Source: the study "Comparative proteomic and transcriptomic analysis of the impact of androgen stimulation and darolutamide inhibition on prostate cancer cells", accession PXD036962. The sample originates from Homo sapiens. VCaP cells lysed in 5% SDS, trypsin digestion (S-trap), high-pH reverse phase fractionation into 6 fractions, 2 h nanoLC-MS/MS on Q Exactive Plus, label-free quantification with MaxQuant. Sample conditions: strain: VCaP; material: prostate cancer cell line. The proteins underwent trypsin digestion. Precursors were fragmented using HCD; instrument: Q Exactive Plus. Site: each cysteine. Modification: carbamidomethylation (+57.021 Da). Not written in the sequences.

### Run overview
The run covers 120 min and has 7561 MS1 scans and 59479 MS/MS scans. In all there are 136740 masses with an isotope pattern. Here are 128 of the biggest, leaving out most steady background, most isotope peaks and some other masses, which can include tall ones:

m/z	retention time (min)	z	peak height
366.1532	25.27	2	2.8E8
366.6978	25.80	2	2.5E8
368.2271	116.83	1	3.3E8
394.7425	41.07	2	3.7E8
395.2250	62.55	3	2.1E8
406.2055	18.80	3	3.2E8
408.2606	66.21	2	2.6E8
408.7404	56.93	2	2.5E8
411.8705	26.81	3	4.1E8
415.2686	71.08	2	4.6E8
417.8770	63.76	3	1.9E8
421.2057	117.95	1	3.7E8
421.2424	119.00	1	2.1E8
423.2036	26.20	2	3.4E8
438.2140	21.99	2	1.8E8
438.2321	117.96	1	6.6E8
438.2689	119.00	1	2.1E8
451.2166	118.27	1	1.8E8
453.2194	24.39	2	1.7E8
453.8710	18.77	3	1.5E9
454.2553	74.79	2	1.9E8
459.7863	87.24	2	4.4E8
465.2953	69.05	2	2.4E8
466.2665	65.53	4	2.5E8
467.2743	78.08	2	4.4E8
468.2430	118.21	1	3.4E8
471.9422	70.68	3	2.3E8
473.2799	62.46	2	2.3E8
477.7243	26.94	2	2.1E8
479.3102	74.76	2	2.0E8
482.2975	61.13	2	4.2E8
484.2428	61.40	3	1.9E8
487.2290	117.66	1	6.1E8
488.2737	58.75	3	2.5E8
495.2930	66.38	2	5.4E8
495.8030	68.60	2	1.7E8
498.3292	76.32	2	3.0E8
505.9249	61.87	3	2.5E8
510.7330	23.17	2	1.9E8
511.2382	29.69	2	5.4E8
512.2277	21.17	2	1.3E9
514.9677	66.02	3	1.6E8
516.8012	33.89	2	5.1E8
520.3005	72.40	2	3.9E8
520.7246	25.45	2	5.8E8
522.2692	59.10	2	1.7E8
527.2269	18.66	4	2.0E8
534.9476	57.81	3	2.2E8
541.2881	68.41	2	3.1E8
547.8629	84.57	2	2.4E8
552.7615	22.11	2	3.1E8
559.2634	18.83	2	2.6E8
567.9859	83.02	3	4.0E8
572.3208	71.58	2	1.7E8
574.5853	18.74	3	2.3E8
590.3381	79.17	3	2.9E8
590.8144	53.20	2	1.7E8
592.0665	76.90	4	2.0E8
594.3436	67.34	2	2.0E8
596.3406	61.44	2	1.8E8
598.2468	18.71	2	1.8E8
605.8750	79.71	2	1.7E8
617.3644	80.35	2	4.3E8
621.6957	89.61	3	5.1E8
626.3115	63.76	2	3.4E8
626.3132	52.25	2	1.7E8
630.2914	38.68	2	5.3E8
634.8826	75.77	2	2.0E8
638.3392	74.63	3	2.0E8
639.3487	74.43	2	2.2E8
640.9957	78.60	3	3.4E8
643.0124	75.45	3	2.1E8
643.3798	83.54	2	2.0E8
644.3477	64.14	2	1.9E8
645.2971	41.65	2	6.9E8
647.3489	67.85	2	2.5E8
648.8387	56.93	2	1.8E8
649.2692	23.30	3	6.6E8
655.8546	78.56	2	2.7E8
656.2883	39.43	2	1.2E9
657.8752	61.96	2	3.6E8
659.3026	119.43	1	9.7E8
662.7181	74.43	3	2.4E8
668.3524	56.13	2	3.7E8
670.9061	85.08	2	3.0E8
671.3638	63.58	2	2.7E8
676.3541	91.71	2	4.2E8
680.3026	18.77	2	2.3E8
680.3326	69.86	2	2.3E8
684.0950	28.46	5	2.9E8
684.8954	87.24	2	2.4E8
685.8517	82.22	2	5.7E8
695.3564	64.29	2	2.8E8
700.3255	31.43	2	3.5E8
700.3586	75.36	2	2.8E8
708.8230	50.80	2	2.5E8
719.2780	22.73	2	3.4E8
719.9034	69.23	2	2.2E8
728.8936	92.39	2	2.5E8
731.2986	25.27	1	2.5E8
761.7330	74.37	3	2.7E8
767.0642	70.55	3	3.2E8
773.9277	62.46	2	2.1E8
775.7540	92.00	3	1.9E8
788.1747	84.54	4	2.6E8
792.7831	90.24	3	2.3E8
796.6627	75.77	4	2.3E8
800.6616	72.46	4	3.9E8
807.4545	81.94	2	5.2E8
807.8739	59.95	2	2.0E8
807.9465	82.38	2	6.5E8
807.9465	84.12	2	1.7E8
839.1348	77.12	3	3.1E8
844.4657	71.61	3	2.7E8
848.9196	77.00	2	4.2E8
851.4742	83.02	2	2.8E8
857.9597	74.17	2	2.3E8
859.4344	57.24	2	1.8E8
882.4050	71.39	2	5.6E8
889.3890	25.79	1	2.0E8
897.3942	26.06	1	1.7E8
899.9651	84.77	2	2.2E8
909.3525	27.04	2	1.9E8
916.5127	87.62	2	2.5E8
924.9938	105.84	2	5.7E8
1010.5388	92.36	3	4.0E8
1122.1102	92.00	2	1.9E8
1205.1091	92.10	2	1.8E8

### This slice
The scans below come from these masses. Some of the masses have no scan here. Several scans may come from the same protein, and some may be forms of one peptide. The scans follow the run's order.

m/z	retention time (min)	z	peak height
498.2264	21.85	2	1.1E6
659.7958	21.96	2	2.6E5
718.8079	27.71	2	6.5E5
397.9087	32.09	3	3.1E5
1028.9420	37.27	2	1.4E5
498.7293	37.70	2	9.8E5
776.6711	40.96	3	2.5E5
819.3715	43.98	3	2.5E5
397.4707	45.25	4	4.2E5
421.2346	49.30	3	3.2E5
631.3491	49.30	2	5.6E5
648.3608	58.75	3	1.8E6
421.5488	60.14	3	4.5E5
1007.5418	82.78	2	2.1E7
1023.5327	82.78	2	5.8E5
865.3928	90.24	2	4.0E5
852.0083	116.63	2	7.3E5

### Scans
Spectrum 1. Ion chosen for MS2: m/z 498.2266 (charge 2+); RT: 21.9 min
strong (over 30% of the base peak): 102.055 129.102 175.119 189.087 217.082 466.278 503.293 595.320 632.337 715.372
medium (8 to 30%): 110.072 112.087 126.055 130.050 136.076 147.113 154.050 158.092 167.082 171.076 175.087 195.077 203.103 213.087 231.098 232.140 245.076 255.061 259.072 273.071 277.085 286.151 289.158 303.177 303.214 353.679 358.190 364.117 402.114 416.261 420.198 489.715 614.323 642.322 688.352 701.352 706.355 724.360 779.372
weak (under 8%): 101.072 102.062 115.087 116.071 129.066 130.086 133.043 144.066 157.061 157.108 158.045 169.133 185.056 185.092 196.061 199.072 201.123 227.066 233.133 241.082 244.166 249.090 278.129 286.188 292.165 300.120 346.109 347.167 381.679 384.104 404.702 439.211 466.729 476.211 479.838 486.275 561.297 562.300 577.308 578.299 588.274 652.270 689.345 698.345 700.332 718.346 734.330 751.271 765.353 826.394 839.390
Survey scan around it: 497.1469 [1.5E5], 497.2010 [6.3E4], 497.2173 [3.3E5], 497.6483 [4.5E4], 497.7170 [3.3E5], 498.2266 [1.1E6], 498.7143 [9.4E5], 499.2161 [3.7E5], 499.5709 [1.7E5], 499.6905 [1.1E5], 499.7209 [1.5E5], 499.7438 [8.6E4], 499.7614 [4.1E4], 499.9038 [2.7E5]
ID: SEM[Oxidation]ESLQR - confident
Assigned peaks:
- 175.12: y1
- 715.37: y6-CH4SO
- 503.29: y4
- 632.34: y5
- 102.06: imm(E)
- 189.09: a2
- 217.08: b2
- 779.37: y6
- 303.18: y2
- 416.26: y3
- 112.09: imm(R-NH3)
- 614.32: y5-H2O
- 489.72: prec-NH3^2
- 158.09: y1-NH3
- 364.12: b3
- 286.15: y2-NH3
- 199.07: b2-H2O
- 101.07: imm(Q)
- 300.12: b3-CH4SO
- 381.68: y6-NH3^2
- 157.11: y1-H2O
- 346.11: b3-H2O

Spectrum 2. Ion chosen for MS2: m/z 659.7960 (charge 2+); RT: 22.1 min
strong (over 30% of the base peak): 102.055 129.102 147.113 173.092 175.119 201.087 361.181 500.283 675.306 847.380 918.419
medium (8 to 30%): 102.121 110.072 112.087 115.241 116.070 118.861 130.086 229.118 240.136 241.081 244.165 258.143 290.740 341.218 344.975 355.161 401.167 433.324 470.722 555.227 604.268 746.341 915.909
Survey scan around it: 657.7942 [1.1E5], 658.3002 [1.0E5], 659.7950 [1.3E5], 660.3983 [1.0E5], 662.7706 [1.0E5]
ID: AEEAATAAGADGER - confident
Assigned peaks:
- 847.38: y9
- 201.09: b2
- 102.06: imm(E)
- 173.09: a2
- 175.12: y1
- 675.31: y7
- 918.42: y10
- 361.18: y3
- 604.27: y6
- 746.34: y8
- 401.17: b4
- 112.09: imm(R-NH3)

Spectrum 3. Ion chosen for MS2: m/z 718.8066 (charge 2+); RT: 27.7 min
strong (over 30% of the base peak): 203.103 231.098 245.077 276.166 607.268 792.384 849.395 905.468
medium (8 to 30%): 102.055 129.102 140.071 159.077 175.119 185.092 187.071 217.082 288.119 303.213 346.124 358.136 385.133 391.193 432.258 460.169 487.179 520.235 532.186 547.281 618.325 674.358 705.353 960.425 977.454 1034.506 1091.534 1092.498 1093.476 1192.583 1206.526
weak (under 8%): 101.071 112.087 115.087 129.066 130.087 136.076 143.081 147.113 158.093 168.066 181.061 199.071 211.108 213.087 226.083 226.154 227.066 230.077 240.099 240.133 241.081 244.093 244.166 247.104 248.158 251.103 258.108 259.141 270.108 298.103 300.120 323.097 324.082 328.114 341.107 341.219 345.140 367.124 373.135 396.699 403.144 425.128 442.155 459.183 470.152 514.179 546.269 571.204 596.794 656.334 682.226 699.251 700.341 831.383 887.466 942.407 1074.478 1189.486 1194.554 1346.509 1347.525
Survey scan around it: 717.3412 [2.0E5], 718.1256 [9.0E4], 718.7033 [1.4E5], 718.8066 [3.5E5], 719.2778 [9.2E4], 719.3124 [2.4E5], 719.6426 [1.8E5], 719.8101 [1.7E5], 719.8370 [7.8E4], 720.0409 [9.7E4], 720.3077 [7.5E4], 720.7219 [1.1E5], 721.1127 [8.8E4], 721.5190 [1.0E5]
ID: TENDQEISEDTR - probable
Assigned peaks:
- 276.17: y2
- 607.27: y5
- 203.10: a2
- 231.10: b2
- 849.40: y7
- 175.12: y1
- 217.08: internal SE
- 977.45: y8
- 1206.53: y10
- 102.06: imm(E)
- 391.19: y3
- 960.43: y8-NH3
- 460.17: b4
- 520.24: y4
- 487.18: internal ENDQ
- 358.14: internal NDQ
- 101.07: imm(Q)
- 328.11: b3-NH3
- 230.08: internal ND
- 831.38: y7-H2O
- 345.14: b3
- 244.09: internal EN
- 373.14: internal DQE
- 199.07: internal SE-H2O
- 213.09: b2-H2O
- 226.08: internal EN-H2O
- 571.20: b5-NH3
- 699.25: b6-H2O
- 442.16: b4-H2O
- 1074.48: y9-H2O
- 240.10: internal QE-H2O
- 258.11: internal QE
- 259.14: y2-NH3
- 158.09: y1-NH3
- 112.09: imm(R-NH3)
Likely interfering peptide: DETGELSSADEKR, 2+, precursor 718.83. Ions: b2 245.08, y2 303.21, b3 346.12, b4 403.14, y3 432.26, b5 532.19, y4 547.28, y5 618.33, y6 705.35, y7 792.38, y8 905.47, y9 1034.51, y10 1091.53, y11 1192.58

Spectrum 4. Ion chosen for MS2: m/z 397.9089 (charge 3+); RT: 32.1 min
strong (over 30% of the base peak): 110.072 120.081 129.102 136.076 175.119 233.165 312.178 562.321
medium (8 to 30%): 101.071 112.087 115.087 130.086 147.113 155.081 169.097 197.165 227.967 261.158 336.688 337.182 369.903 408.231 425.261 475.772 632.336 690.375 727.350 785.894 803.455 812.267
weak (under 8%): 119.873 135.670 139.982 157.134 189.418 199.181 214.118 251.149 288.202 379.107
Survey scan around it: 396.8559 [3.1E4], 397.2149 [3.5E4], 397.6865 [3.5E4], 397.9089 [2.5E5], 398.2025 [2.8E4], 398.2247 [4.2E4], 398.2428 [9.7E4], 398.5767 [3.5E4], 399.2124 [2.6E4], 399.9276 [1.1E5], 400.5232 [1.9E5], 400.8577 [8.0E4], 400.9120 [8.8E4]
ID: KLFLQHIHR - confident
Assigned peaks:
- 175.12: y1
- 120.08: imm(F)
- 110.07: imm(H)
- 233.17: internal LF-CO
- 312.18: y2
- 562.32: y4
- 690.38: y5
- 803.46: y6
- 425.26: y3
- 337.18: y5-NH3^2
- 475.77: y7^2
- 261.16: internal LF
- 101.07: imm(Q)
- 112.09: imm(R-NH3)
- 408.23: y3-NH3
- 251.15: internal HI

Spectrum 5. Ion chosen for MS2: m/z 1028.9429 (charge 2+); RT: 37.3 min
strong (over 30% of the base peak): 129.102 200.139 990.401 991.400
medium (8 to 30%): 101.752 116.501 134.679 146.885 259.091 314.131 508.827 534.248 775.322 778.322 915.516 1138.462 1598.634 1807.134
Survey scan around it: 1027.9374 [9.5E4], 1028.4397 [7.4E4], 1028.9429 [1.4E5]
ID: EEAKTETEFPDEDEETR isolated at M+2 - probable
Assigned peaks:
- 991.40: y8 13C
- 990.40: y8
- 778.32: y6
- 259.09: b2
- 534.25: y4

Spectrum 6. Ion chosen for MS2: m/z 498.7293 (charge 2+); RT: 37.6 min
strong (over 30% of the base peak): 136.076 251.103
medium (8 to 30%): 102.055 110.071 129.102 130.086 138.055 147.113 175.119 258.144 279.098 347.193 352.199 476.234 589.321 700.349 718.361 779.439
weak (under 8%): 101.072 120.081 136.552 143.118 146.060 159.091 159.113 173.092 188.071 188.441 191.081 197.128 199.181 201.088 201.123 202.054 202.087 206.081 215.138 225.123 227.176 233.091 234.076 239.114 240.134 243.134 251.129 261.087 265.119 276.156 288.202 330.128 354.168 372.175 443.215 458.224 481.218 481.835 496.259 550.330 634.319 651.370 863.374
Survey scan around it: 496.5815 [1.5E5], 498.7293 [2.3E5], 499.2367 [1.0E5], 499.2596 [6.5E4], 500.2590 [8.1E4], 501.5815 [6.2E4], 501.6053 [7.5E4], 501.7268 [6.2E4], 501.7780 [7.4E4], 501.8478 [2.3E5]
ID: DYELEAEK - confident
Assigned peaks:
- 251.10: a2
- 136.08: imm(Y)
- 718.36: y6
- 129.10: y1-H2O
- 147.11: y1
- 589.32: y5
- 347.19: y3
- 476.23: y4
- 279.10: b2
- 700.35: y6-H2O
- 258.14: y2-H2O
- 102.06: imm(E)
- 130.09: y1-NH3
- 243.13: internal EL
- 458.22: y4-H2O
- 276.16: y2
- 354.17: internal ELE-H2O
- 261.09: b2-H2O
- 201.09: internal EA
- 372.18: internal ELE
- 225.12: internal EL-H2O
- 215.14: internal EL-CO
- 443.22: internal ELEA
- 330.13: internal EAE
- 173.09: internal EA-CO

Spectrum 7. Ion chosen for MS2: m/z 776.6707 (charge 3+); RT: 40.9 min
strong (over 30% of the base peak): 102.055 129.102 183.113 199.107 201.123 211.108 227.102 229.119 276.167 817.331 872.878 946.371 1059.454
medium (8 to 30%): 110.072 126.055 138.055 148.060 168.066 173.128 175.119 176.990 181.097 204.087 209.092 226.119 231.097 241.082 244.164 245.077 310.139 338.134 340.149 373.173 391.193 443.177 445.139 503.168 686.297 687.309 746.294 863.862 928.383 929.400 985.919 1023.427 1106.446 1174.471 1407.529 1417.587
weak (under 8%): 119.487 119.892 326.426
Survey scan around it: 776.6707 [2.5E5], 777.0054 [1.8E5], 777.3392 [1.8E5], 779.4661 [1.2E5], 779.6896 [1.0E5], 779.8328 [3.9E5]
ID: EVEPEPTEDKDLEAD[Dehydrated]EEDTR - possible; or EVEPEPTEDKDLEADE[Dehydrated]EDTR - unlikely; or EVEPEPTEDKDLEADEE[Dehydrated]DTR - unlikely
Assigned peaks (top candidate):
- 276.17: y2
- 872.88: y15^2
- 201.12: a2
- 102.06: a1
- 227.10: internal EP
- 199.11: internal PT
- 817.33: y7
- 229.12: b2
- 211.11: b2-H2O
- 946.37: y8
- 1059.45: y9
- 985.92: y17^2
- 1174.47: y10
- 175.12: y1
- 746.29: y6
- 928.38: y16-H2O^2
- 391.19: y3
- 245.08: internal ED
- 443.18: internal PTED
- 209.09: internal EP-H2O
- 181.10: internal PT-H2O
- 686.30: internal PTEDKD
- 863.86: y15-H2O^2
- 1417.59: y12
- 340.15: b3-H2O
- 231.10: internal TE
- 373.17: internal EDK

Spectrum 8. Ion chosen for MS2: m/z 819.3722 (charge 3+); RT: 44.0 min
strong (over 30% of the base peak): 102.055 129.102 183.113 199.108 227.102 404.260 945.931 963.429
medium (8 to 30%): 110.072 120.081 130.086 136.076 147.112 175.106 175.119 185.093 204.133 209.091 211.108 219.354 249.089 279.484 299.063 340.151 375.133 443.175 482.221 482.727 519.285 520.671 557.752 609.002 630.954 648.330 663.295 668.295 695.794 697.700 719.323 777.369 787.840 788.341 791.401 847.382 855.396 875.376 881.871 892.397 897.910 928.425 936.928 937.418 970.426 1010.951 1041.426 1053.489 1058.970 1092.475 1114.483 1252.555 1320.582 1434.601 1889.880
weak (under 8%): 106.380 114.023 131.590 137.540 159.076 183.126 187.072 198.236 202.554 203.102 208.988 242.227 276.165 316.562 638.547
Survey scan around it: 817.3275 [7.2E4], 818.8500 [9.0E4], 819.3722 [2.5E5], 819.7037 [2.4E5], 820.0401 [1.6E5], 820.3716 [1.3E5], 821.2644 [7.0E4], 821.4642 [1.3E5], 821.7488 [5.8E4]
ID: EVE[Dehydrated]PEPTEDKDLEADEEDTRK - likely; or E[Dehydrated]VEPEPTEDKDLEADEEDTRK - unlikely
Assigned peaks (top candidate):
- 945.93: y16^2
- 404.26: y3
- 102.06: a1
- 963.43: y8
- 129.10: y1-H2O
- 777.37: y6
- 211.11: b2-H2O
- 892.40: y7
- 130.09: y1-NH3
- 1320.58: y11
- 648.33: y5
- 1058.97: y18^2
- 937.42: y16-NH3^2
- 443.18: internal PTED
- 1092.48: y9
- 1114.48: y19^2
- 147.11: y1
- 340.15: b3
- 875.38: b8-H2O
- 936.93: y16-H2O^2
- 482.73: y8^2 13C
- 663.30: b6
- 482.22: y8^2
- 519.29: y4

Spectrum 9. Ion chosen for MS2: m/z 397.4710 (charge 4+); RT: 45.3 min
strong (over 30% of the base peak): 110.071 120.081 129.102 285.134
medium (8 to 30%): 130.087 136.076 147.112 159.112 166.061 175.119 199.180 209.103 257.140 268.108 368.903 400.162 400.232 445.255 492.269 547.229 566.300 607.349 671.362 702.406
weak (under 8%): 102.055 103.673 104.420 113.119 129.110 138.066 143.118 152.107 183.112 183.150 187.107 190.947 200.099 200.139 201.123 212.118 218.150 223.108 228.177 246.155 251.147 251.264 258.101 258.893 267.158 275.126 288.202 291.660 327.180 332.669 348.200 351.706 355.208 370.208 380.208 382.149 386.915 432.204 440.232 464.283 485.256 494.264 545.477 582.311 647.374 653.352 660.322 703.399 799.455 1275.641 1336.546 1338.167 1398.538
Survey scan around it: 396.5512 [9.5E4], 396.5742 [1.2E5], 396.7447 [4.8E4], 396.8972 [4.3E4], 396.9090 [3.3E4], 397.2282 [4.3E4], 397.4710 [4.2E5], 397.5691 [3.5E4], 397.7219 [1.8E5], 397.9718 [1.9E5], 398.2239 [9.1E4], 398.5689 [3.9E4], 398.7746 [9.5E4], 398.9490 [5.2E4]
ID: FHFDIKPPLHHAK - confident
Assigned peaks:
- 129.10: y1-H2O
- 120.08: imm(F)
- 110.07: imm(H)
- 285.13: b2
- 400.23: y7^2
- 147.11: y1
- 547.23: b4
- 702.41: y6
- 257.14: a2
- 130.09: y1-NH3
- 400.16: internal HFD
- 209.10: internal HA
- 492.27: y4
- 445.26: internal PPLH
- 355.21: y3
- 432.20: b3
- 275.13: internal HH
- 799.46: y7
- 351.71: y6^2
- 218.15: y2
- 582.31: internal PPLHH
- 660.32: b5
- 464.28: y8^2
- 200.14: y2-H2O
- 348.20: internal PLH
- 653.35: internal PPLHHA
- 201.12: y2-NH3
- 267.16: y7^3

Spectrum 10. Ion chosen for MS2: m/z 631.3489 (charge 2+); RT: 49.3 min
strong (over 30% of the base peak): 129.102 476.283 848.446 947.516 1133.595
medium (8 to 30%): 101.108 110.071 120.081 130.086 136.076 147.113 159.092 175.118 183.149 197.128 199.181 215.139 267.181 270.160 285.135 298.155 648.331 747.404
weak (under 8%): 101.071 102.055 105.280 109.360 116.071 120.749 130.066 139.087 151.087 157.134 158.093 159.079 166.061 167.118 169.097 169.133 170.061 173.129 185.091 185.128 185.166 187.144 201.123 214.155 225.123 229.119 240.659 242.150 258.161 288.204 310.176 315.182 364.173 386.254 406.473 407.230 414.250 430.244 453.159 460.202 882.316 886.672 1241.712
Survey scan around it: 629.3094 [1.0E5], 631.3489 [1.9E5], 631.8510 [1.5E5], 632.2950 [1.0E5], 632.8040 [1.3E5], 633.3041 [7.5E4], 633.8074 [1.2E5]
ID: KWVTVGDTSLR - confident
Assigned peaks:
- 947.52: y9
- 848.45: y8
- 1133.60: y10
- 476.28: y4
- 648.33: y6
- 298.16: b2-NH3
- 175.12: y1
- 159.09: imm(W)
- 747.40: y7
- 101.11: a1
- 414.25: b3
- 201.12: internal VT
- 315.18: b2
- 173.13: internal VT-CO
- 158.09: y1-NH3
- 386.25: a3
- 288.20: y2

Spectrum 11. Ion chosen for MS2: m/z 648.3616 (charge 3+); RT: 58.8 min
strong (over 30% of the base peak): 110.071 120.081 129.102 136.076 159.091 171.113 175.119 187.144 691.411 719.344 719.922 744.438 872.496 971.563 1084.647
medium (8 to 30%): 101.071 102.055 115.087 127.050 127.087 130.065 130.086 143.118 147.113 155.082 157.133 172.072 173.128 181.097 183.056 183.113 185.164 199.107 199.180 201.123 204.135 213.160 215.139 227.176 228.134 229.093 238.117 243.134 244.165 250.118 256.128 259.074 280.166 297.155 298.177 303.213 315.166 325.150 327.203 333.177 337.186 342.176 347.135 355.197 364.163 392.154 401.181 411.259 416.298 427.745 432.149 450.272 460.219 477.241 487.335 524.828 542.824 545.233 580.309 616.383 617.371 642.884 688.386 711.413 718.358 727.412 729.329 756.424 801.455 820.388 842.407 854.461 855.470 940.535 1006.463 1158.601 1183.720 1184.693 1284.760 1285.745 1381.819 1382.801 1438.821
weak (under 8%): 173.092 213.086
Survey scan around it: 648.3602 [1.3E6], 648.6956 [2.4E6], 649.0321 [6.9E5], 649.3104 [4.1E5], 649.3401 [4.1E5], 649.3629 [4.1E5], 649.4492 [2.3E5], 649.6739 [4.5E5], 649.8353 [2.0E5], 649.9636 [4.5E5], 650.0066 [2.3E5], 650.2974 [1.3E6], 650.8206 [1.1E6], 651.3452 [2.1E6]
ID: LGGNYGPTVLVQQEALKR - confident
Assigned peaks:
- 1084.65: y9
- 136.08: imm(Y)
- 971.56: y8
- 872.50: y7
- 175.12: y1
- 171.11: b2
- 691.41: y12^2
- 744.44: y6
- 719.92: y13^2
- 228.13: b3
- 616.38: y5
- 143.12: a2
- 487.34: y4
- 855.47: y7-NH3
- 229.09: internal GGN
- 183.11: internal TV-H2O
- 101.07: imm(Q)
- 256.13: internal GPT
- 238.12: internal GPT-H2O
- 201.12: internal TV
- 1183.72: y10
- 181.10: internal PT-H2O
- 173.13: internal TV-CO
- 801.46: y14^2
- 280.17: internal PTV-H2O
- 298.18: internal PTV
- 1381.82: y12
- 172.07: internal GN
- 199.11: internal PT
- 185.16: internal VL-CO
- 127.09: internal GP-CO
- 542.82: y9^2
- 411.26: internal PTVL
- 342.18: b4
- 102.06: imm(E)
- 842.41: b9-NH3
- 155.08: internal GP
- 427.75: y7-H2O^2
- 303.21: y2
- 213.16: internal VL
- 1284.76: y11
- 1438.82: y13
- 416.30: y3
- 355.20: internal GPTV
- 727.41: y6-NH3
- 325.15: b4-NH3
- 711.41: y13-NH3^2
- 545.23: b6-NH3
- 642.88: y11^2
- 392.15: internal GGNY

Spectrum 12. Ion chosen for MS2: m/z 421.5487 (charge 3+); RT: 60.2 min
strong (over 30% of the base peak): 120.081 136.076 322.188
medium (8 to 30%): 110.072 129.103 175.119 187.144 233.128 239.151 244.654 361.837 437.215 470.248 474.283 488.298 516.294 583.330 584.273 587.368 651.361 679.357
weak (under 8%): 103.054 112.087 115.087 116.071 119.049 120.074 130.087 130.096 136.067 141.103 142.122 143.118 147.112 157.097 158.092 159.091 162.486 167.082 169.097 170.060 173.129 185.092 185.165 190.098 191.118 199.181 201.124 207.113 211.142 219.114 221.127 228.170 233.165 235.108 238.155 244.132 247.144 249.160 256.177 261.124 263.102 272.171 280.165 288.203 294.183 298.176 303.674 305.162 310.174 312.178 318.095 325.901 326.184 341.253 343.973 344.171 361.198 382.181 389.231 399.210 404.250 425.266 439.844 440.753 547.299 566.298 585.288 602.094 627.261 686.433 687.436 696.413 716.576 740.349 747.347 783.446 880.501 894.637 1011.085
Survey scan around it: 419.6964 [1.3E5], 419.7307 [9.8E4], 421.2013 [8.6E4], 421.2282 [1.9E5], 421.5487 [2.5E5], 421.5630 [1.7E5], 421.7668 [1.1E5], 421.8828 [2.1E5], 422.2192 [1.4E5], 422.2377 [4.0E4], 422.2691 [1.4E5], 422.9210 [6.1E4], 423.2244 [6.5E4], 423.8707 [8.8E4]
ID: VRPYYFDFR - confident
Assigned peaks:
- 120.08: b2-NH3^2
- 136.08: imm(Y)
- 322.19: y2
- 516.29: b4
- 175.12: y1
- 239.15: b2-NH3
- 488.30: a4
- 437.22: y3
- 651.36: a5
- 679.36: b5
- 233.13: internal PY-CO
- 158.09: y1-NH3
- 256.18: b2
- 305.16: y2-NH3
- 235.11: internal FD-CO
- 261.12: internal PY
- 219.11: y3^2
- 263.10: internal FD
- 112.09: imm(R-NH3)
- 747.35: y5
Likely interfering peptide: FAYPSLLASHR, 3+, precursor 421.23. Ions: y2 312.18, y3 399.21, y4 470.25, y5 583.33, y6 696.41, y7 783.45, y8 880.50

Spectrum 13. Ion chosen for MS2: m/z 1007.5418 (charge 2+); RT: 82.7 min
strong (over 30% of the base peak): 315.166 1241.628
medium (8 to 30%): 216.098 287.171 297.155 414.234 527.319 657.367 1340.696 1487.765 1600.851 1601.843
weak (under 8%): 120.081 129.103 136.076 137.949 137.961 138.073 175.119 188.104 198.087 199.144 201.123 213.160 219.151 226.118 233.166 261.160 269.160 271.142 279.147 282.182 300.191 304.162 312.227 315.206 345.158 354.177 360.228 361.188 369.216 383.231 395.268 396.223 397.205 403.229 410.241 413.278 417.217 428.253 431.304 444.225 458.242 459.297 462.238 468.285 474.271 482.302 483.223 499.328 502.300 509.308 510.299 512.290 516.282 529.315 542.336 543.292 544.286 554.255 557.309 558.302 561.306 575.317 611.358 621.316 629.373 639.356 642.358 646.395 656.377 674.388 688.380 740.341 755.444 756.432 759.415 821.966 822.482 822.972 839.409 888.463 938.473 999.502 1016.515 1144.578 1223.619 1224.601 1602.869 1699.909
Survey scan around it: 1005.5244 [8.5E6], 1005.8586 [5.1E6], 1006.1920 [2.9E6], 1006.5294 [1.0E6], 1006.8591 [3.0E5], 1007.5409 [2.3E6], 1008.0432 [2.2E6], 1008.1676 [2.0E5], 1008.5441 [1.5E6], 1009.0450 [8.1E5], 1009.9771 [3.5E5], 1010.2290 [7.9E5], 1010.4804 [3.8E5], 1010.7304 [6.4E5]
ID: NTVVLFVPQQEAWVVER - confident
Assigned peaks:
- 1241.63: y10
- 315.17: b3
- 414.23: b4
- 1340.70: y11
- 1487.77: y12
- 297.16: b3-H2O
- 216.10: b2
- 1601.84: y13 13C
- 1600.85: y13
- 657.37: b6-NH3
- 527.32: b5
- 287.17: a3
- 656.38: b6-H2O
- 175.12: y1
- 198.09: b2-H2O
- 674.39: b6
- 509.31: b5-H2O
- 759.42: y6
- 403.23: y3
- 360.23: internal VLF
- 1699.91: y14
- 213.16: internal VL
- 261.16: internal LF
- 396.22: b4-H2O
- 459.30: internal VVLF
- 502.30: y4
- 120.08: imm(F)
- 1016.52: y8
- 312.23: internal VVL
- 397.21: b4-NH3
- 201.12: internal TV
- 199.14: internal VV
- 756.43: b7-NH3
- 621.32: y10^2
- 226.12: internal PQ
- 300.19: internal TVV
- 554.26: internal PQQEA
- 688.38: y5
- 755.44: b7-H2O
- 483.22: internal PQQE
- 740.34: internal PQQEAW
- 1224.60: y10-NH3
- 188.10: a2
- 304.16: y2
- 888.46: y7
- 354.18: internal PQQ
- 282.18: internal TVV-H2O
- 1144.58: y9
- 499.33: a5
- 233.17: internal LF-CO
- 646.40: a6
- 413.28: internal TVVL
- 1223.62: y10-H2O

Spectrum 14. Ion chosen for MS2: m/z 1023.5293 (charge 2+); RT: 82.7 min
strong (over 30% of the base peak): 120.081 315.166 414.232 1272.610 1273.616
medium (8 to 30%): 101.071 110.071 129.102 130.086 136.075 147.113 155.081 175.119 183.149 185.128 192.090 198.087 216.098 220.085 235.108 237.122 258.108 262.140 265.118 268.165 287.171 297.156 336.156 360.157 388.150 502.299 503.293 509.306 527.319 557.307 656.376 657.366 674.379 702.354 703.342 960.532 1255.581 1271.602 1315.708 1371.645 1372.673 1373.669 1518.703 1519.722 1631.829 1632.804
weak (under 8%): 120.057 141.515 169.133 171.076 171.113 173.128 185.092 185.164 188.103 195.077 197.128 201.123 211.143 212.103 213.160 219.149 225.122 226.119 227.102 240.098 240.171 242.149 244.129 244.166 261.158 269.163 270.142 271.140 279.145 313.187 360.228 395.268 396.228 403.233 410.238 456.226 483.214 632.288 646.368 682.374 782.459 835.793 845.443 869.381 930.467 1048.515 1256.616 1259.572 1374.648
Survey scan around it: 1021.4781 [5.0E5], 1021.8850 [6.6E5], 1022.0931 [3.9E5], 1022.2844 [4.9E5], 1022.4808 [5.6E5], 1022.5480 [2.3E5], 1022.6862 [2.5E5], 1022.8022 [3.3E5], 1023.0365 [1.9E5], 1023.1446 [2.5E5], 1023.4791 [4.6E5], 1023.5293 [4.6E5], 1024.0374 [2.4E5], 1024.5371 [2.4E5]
Compared with scan 13, the neutral mass is about 31.98 Da heavier. Recurring here: scan 13's b2, b3, b4, b5, b6, y1, y3 and y4. Moved by the same mass: scan 13's y10 to 1273.62, y11 to 1372.67.
ID: NTVVLFVPQQEAW[Dioxidation]VVER - probable
Assigned peaks:
- 1273.62: y10
- 120.08: imm(F)
- 315.17: b3
- 414.23: b4
- 216.10: b2
- 297.16: b3-H2O
- 175.12: y1
- 1373.67: y11 13C
- 657.37: b6-NH3
- 287.17: a3
- 1372.67: y11
- 702.35: y5-H2O
- 509.31: b5-H2O
- 101.07: imm(Q)
- 198.09: b2-H2O
- 527.32: b5
- 703.34: y5-NH3
- 502.30: y4
- 674.38: b6
- 656.38: b6-H2O
- 403.23: y3
- 360.23: internal VLF
- 396.23: b4-H2O
- 1048.52: y8
- 188.10: a2

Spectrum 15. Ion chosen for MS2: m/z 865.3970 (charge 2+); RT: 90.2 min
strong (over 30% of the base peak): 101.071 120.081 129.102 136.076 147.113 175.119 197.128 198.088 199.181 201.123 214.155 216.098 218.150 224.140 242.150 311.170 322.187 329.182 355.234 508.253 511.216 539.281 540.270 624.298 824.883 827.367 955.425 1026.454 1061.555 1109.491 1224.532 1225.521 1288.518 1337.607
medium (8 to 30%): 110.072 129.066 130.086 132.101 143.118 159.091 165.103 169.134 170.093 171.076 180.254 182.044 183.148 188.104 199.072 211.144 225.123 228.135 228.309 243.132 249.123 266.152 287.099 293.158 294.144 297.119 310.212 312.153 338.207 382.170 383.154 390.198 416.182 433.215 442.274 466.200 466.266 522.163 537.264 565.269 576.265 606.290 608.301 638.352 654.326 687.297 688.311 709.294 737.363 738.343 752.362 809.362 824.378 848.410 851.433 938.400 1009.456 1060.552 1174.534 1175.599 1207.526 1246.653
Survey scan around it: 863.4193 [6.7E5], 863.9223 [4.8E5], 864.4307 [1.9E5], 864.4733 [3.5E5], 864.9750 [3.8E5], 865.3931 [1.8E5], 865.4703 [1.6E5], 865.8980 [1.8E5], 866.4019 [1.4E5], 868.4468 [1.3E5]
ID: QSLLDM[Oxidation]AQTW[Dioxidation]GEFR - probable
Assigned peaks:
- 120.08: imm(F)
- 322.19: y2
- 175.12: y1
- 311.17: b3-H2O
- 1224.53: y10-CH4SO
- 101.07: a1
- 216.10: b2
- 198.09: b2-H2O
- 508.25: y4
- 329.18: b3
- 539.28: b5-H2O
- 827.37: y6
- 1026.45: y8
- 540.27: b5-NH3
- 955.43: y7
- 1337.61: y11-CH4SO
- 1288.52: y10
- 188.10: a2
- 199.07: b2-NH3
- 687.30: b6-NH3
- 709.29: y5-NH3
- 312.15: b3-NH3
- 809.36: y6-H2O
- 938.40: y7-NH3
- 433.22: y3-H2O
- 159.09: imm(W)

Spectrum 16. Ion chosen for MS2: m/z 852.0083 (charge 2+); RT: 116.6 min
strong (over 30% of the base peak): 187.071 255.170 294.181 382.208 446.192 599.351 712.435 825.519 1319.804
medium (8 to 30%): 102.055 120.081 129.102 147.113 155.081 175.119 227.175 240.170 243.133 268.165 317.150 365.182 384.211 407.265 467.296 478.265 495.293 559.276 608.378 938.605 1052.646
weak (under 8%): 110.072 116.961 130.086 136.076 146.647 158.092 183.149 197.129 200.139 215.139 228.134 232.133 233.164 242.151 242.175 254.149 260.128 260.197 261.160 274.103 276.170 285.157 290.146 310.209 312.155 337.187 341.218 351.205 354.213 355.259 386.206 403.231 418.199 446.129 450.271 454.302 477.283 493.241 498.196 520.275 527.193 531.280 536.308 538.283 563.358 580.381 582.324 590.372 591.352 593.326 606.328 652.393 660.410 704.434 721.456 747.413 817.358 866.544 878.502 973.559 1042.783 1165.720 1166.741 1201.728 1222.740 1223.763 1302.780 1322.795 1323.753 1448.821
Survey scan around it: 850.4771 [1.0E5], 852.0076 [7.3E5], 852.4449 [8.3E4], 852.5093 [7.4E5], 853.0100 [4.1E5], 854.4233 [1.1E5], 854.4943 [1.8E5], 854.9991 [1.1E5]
ID: [Formyl]-ILEPGLNILIPVLDR - probable
Assigned peaks:
- 599.35: y5
- 825.52: y7
- 1319.80: y12
- 382.21: internal PGLN
- 255.17: b2
- 712.44: y6
- 1052.65: y9
- 495.29: internal PGLNI
- 175.12: y1
- 102.06: imm(E)
- 155.08: internal PG
- 938.61: y8
- 268.17: internal PGL
- 608.38: internal PGLNIL
- 243.13: internal LE
- 384.21: b3
- 227.18: a2
- 660.41: y12^2
- 1201.73: b11
- 341.22: internal LNI
- 1222.74: y11
- 878.50: b8
- 228.13: internal LN
- 1165.72: y10
- 403.23: y3
- 582.32: y5-NH3
- 1302.78: y12-NH3
- 520.28: b5-H2O
- 386.21: y3-NH3
- 290.15: y2
- 197.13: internal PV
- 285.16: internal GLN
- 200.14: internal LN-CO
- 158.09: y1-NH3
- 538.28: b5
- 454.30: internal LNIL
- 747.41: b7-H2O
- 1448.82: y13
- 215.14: internal LE-CO
- 973.56: b9-H2O

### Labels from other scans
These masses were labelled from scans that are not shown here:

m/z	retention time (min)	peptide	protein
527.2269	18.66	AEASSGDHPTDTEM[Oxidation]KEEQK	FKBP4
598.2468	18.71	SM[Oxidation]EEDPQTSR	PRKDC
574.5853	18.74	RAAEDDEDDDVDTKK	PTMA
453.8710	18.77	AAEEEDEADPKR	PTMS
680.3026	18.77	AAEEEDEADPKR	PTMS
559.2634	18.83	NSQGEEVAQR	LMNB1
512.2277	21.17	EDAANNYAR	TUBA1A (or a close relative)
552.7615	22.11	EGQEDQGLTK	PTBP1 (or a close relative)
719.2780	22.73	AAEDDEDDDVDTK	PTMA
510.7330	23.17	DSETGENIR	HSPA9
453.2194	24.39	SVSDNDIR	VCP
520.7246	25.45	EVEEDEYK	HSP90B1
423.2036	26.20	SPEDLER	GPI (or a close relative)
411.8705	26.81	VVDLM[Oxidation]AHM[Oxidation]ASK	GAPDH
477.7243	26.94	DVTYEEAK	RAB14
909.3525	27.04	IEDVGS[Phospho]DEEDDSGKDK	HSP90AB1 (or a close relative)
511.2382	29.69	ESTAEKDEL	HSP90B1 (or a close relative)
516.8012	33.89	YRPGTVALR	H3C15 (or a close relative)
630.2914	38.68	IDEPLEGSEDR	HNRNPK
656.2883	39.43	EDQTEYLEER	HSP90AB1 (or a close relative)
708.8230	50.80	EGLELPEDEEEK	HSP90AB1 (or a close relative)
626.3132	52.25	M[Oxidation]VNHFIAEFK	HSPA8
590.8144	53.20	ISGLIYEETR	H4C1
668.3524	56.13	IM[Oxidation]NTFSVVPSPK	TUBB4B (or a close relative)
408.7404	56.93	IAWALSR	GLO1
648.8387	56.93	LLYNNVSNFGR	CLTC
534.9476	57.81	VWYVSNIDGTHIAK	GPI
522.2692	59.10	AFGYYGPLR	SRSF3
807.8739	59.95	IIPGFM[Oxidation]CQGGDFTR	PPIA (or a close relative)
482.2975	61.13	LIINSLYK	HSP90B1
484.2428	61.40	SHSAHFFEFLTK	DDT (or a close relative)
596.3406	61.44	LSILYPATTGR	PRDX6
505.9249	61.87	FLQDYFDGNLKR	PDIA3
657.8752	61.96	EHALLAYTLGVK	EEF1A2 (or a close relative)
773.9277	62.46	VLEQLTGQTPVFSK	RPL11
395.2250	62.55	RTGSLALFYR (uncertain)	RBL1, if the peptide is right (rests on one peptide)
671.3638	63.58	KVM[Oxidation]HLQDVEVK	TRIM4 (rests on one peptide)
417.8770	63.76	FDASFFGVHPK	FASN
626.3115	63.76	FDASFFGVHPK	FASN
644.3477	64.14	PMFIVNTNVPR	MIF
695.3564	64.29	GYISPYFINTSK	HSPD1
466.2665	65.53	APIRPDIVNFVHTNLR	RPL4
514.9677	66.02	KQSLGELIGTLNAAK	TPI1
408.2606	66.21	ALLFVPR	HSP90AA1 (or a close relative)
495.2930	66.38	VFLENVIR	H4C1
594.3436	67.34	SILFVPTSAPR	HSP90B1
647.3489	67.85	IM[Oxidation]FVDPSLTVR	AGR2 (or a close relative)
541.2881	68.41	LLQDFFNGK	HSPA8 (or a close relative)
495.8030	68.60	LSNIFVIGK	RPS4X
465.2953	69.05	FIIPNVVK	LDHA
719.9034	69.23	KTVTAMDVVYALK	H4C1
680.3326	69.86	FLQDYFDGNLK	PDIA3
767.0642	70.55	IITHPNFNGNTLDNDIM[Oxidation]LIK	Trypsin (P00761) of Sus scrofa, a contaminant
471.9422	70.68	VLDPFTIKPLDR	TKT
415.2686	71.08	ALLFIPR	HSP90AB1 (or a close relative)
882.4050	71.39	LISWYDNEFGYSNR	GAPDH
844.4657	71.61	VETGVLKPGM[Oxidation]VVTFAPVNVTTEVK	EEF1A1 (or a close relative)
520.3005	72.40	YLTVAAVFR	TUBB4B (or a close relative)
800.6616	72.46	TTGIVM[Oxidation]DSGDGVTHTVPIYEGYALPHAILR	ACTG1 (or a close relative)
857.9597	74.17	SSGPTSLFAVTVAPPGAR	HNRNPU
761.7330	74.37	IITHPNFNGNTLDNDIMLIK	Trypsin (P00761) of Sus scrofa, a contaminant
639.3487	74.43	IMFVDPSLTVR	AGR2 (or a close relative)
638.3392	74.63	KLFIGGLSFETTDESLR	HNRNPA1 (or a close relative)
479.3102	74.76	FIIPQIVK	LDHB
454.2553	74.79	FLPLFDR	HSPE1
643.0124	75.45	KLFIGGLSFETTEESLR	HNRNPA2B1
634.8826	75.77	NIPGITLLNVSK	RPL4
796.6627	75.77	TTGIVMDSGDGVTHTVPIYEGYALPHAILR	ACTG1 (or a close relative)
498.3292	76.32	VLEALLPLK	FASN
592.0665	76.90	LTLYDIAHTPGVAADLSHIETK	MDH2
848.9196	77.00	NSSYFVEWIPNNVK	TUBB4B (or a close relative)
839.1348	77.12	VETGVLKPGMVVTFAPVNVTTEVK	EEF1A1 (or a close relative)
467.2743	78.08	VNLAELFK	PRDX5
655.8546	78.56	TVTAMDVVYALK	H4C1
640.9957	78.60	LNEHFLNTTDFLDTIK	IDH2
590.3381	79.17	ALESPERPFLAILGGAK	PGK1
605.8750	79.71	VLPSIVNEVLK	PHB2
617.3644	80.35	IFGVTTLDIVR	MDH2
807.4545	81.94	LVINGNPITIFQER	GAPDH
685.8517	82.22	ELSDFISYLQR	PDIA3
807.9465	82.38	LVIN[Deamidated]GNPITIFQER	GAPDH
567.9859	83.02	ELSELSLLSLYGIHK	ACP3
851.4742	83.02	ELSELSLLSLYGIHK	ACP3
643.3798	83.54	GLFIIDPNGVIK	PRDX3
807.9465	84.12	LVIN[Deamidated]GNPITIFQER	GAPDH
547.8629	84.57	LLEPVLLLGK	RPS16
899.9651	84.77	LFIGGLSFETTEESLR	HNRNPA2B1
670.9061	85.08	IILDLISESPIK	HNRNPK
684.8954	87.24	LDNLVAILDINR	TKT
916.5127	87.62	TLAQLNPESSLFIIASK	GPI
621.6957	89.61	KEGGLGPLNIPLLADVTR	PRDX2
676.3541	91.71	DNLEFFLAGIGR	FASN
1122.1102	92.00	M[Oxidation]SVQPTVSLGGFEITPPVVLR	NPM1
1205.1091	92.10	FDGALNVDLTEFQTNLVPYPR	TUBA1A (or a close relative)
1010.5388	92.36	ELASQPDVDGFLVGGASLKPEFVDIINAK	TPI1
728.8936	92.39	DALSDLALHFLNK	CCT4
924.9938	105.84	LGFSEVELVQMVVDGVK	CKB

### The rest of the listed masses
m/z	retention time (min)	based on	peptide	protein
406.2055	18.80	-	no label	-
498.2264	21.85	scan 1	SEM[Oxidation]ESLQR	ARHGAP35
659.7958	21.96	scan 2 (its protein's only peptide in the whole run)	AEEAATAAGADGER	DMWD (rests on one peptide)
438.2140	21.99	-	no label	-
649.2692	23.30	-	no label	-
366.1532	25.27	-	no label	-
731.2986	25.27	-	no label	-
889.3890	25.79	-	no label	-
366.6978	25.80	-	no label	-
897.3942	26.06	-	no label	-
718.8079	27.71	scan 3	TENDQEISEDTR	ZNF3
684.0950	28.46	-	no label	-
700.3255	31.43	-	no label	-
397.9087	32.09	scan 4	KLFLQHIHR	ARHGAP35
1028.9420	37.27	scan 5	EEAKTETEFPDEDEETR isolated at M+2	RBM33
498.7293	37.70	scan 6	DYELEAEK	PPL
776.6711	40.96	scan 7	EVEPEPTEDKDLEAD[Dehydrated]EEDTR (site uncertain)	EIF2S2
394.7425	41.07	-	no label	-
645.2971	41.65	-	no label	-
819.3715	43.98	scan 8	EVE[Dehydrated]PEPTEDKDLEADEEDTRK (site uncertain)	EIF2S2
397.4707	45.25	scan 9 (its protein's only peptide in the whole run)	FHFDIKPPLHHAK	OSGEPL1 (rests on one peptide)
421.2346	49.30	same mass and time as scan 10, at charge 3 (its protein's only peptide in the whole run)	KWVTVGDTSLR	BCL7A (or a close relative) (rests on one peptide)
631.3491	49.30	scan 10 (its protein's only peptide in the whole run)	KWVTVGDTSLR	BCL7A (or a close relative) (rests on one peptide)
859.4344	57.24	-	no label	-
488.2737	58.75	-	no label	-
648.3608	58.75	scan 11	LGGNYGPTVLVQQEALKR	BCAT2
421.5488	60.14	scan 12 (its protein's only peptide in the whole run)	VRPYYFDFR	RPUSD2 (rests on one peptide)
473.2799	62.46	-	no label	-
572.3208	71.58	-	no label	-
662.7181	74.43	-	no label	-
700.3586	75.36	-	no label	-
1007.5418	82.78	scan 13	NTVVLFVPQQEAWVVER	STOML2
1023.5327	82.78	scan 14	NTVVLFVPQQEAW[Dioxidation]VVER	STOML2
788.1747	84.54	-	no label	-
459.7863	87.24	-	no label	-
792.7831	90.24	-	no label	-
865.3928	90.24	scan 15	QSLLDM[Oxidation]AQTW[Dioxidation]GEFR	BCAT2
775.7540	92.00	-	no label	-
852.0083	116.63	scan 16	[Formyl]-ILEPGLNILIPVLDR	STOML2
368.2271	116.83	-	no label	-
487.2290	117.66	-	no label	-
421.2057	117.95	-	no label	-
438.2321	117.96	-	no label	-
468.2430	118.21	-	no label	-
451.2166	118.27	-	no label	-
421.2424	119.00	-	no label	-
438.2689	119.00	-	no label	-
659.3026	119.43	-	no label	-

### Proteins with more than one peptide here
- Scans 1 and 4: 2 peptides of Rho GTPase-activating protein 35 (ARHGAP35, Q9NRY4). These scans cover residues 319-327 and 1290-1297 of its 1499 residues.
- Scans 7 and 8: 2 peptides of Eukaryotic translation initiation factor 2 subunit 2 (EIF2S2, P20042). These scans cover residues 43-63 of its 333 residues.
- Scans 11 and 15: 2 peptides of Branched-chain-amino-acid aminotransferase, mitochondrial (BCAT2, O15382). These scans cover residues 230-247 and 299-312 of its 392 residues.
- Scans 13, 14 and 16: 2 peptides of Stomatin-like protein 2, mitochondrial (STOML2, Q9UJZ1). These scans cover residues 35-51 and 58-72 of its 356 residues.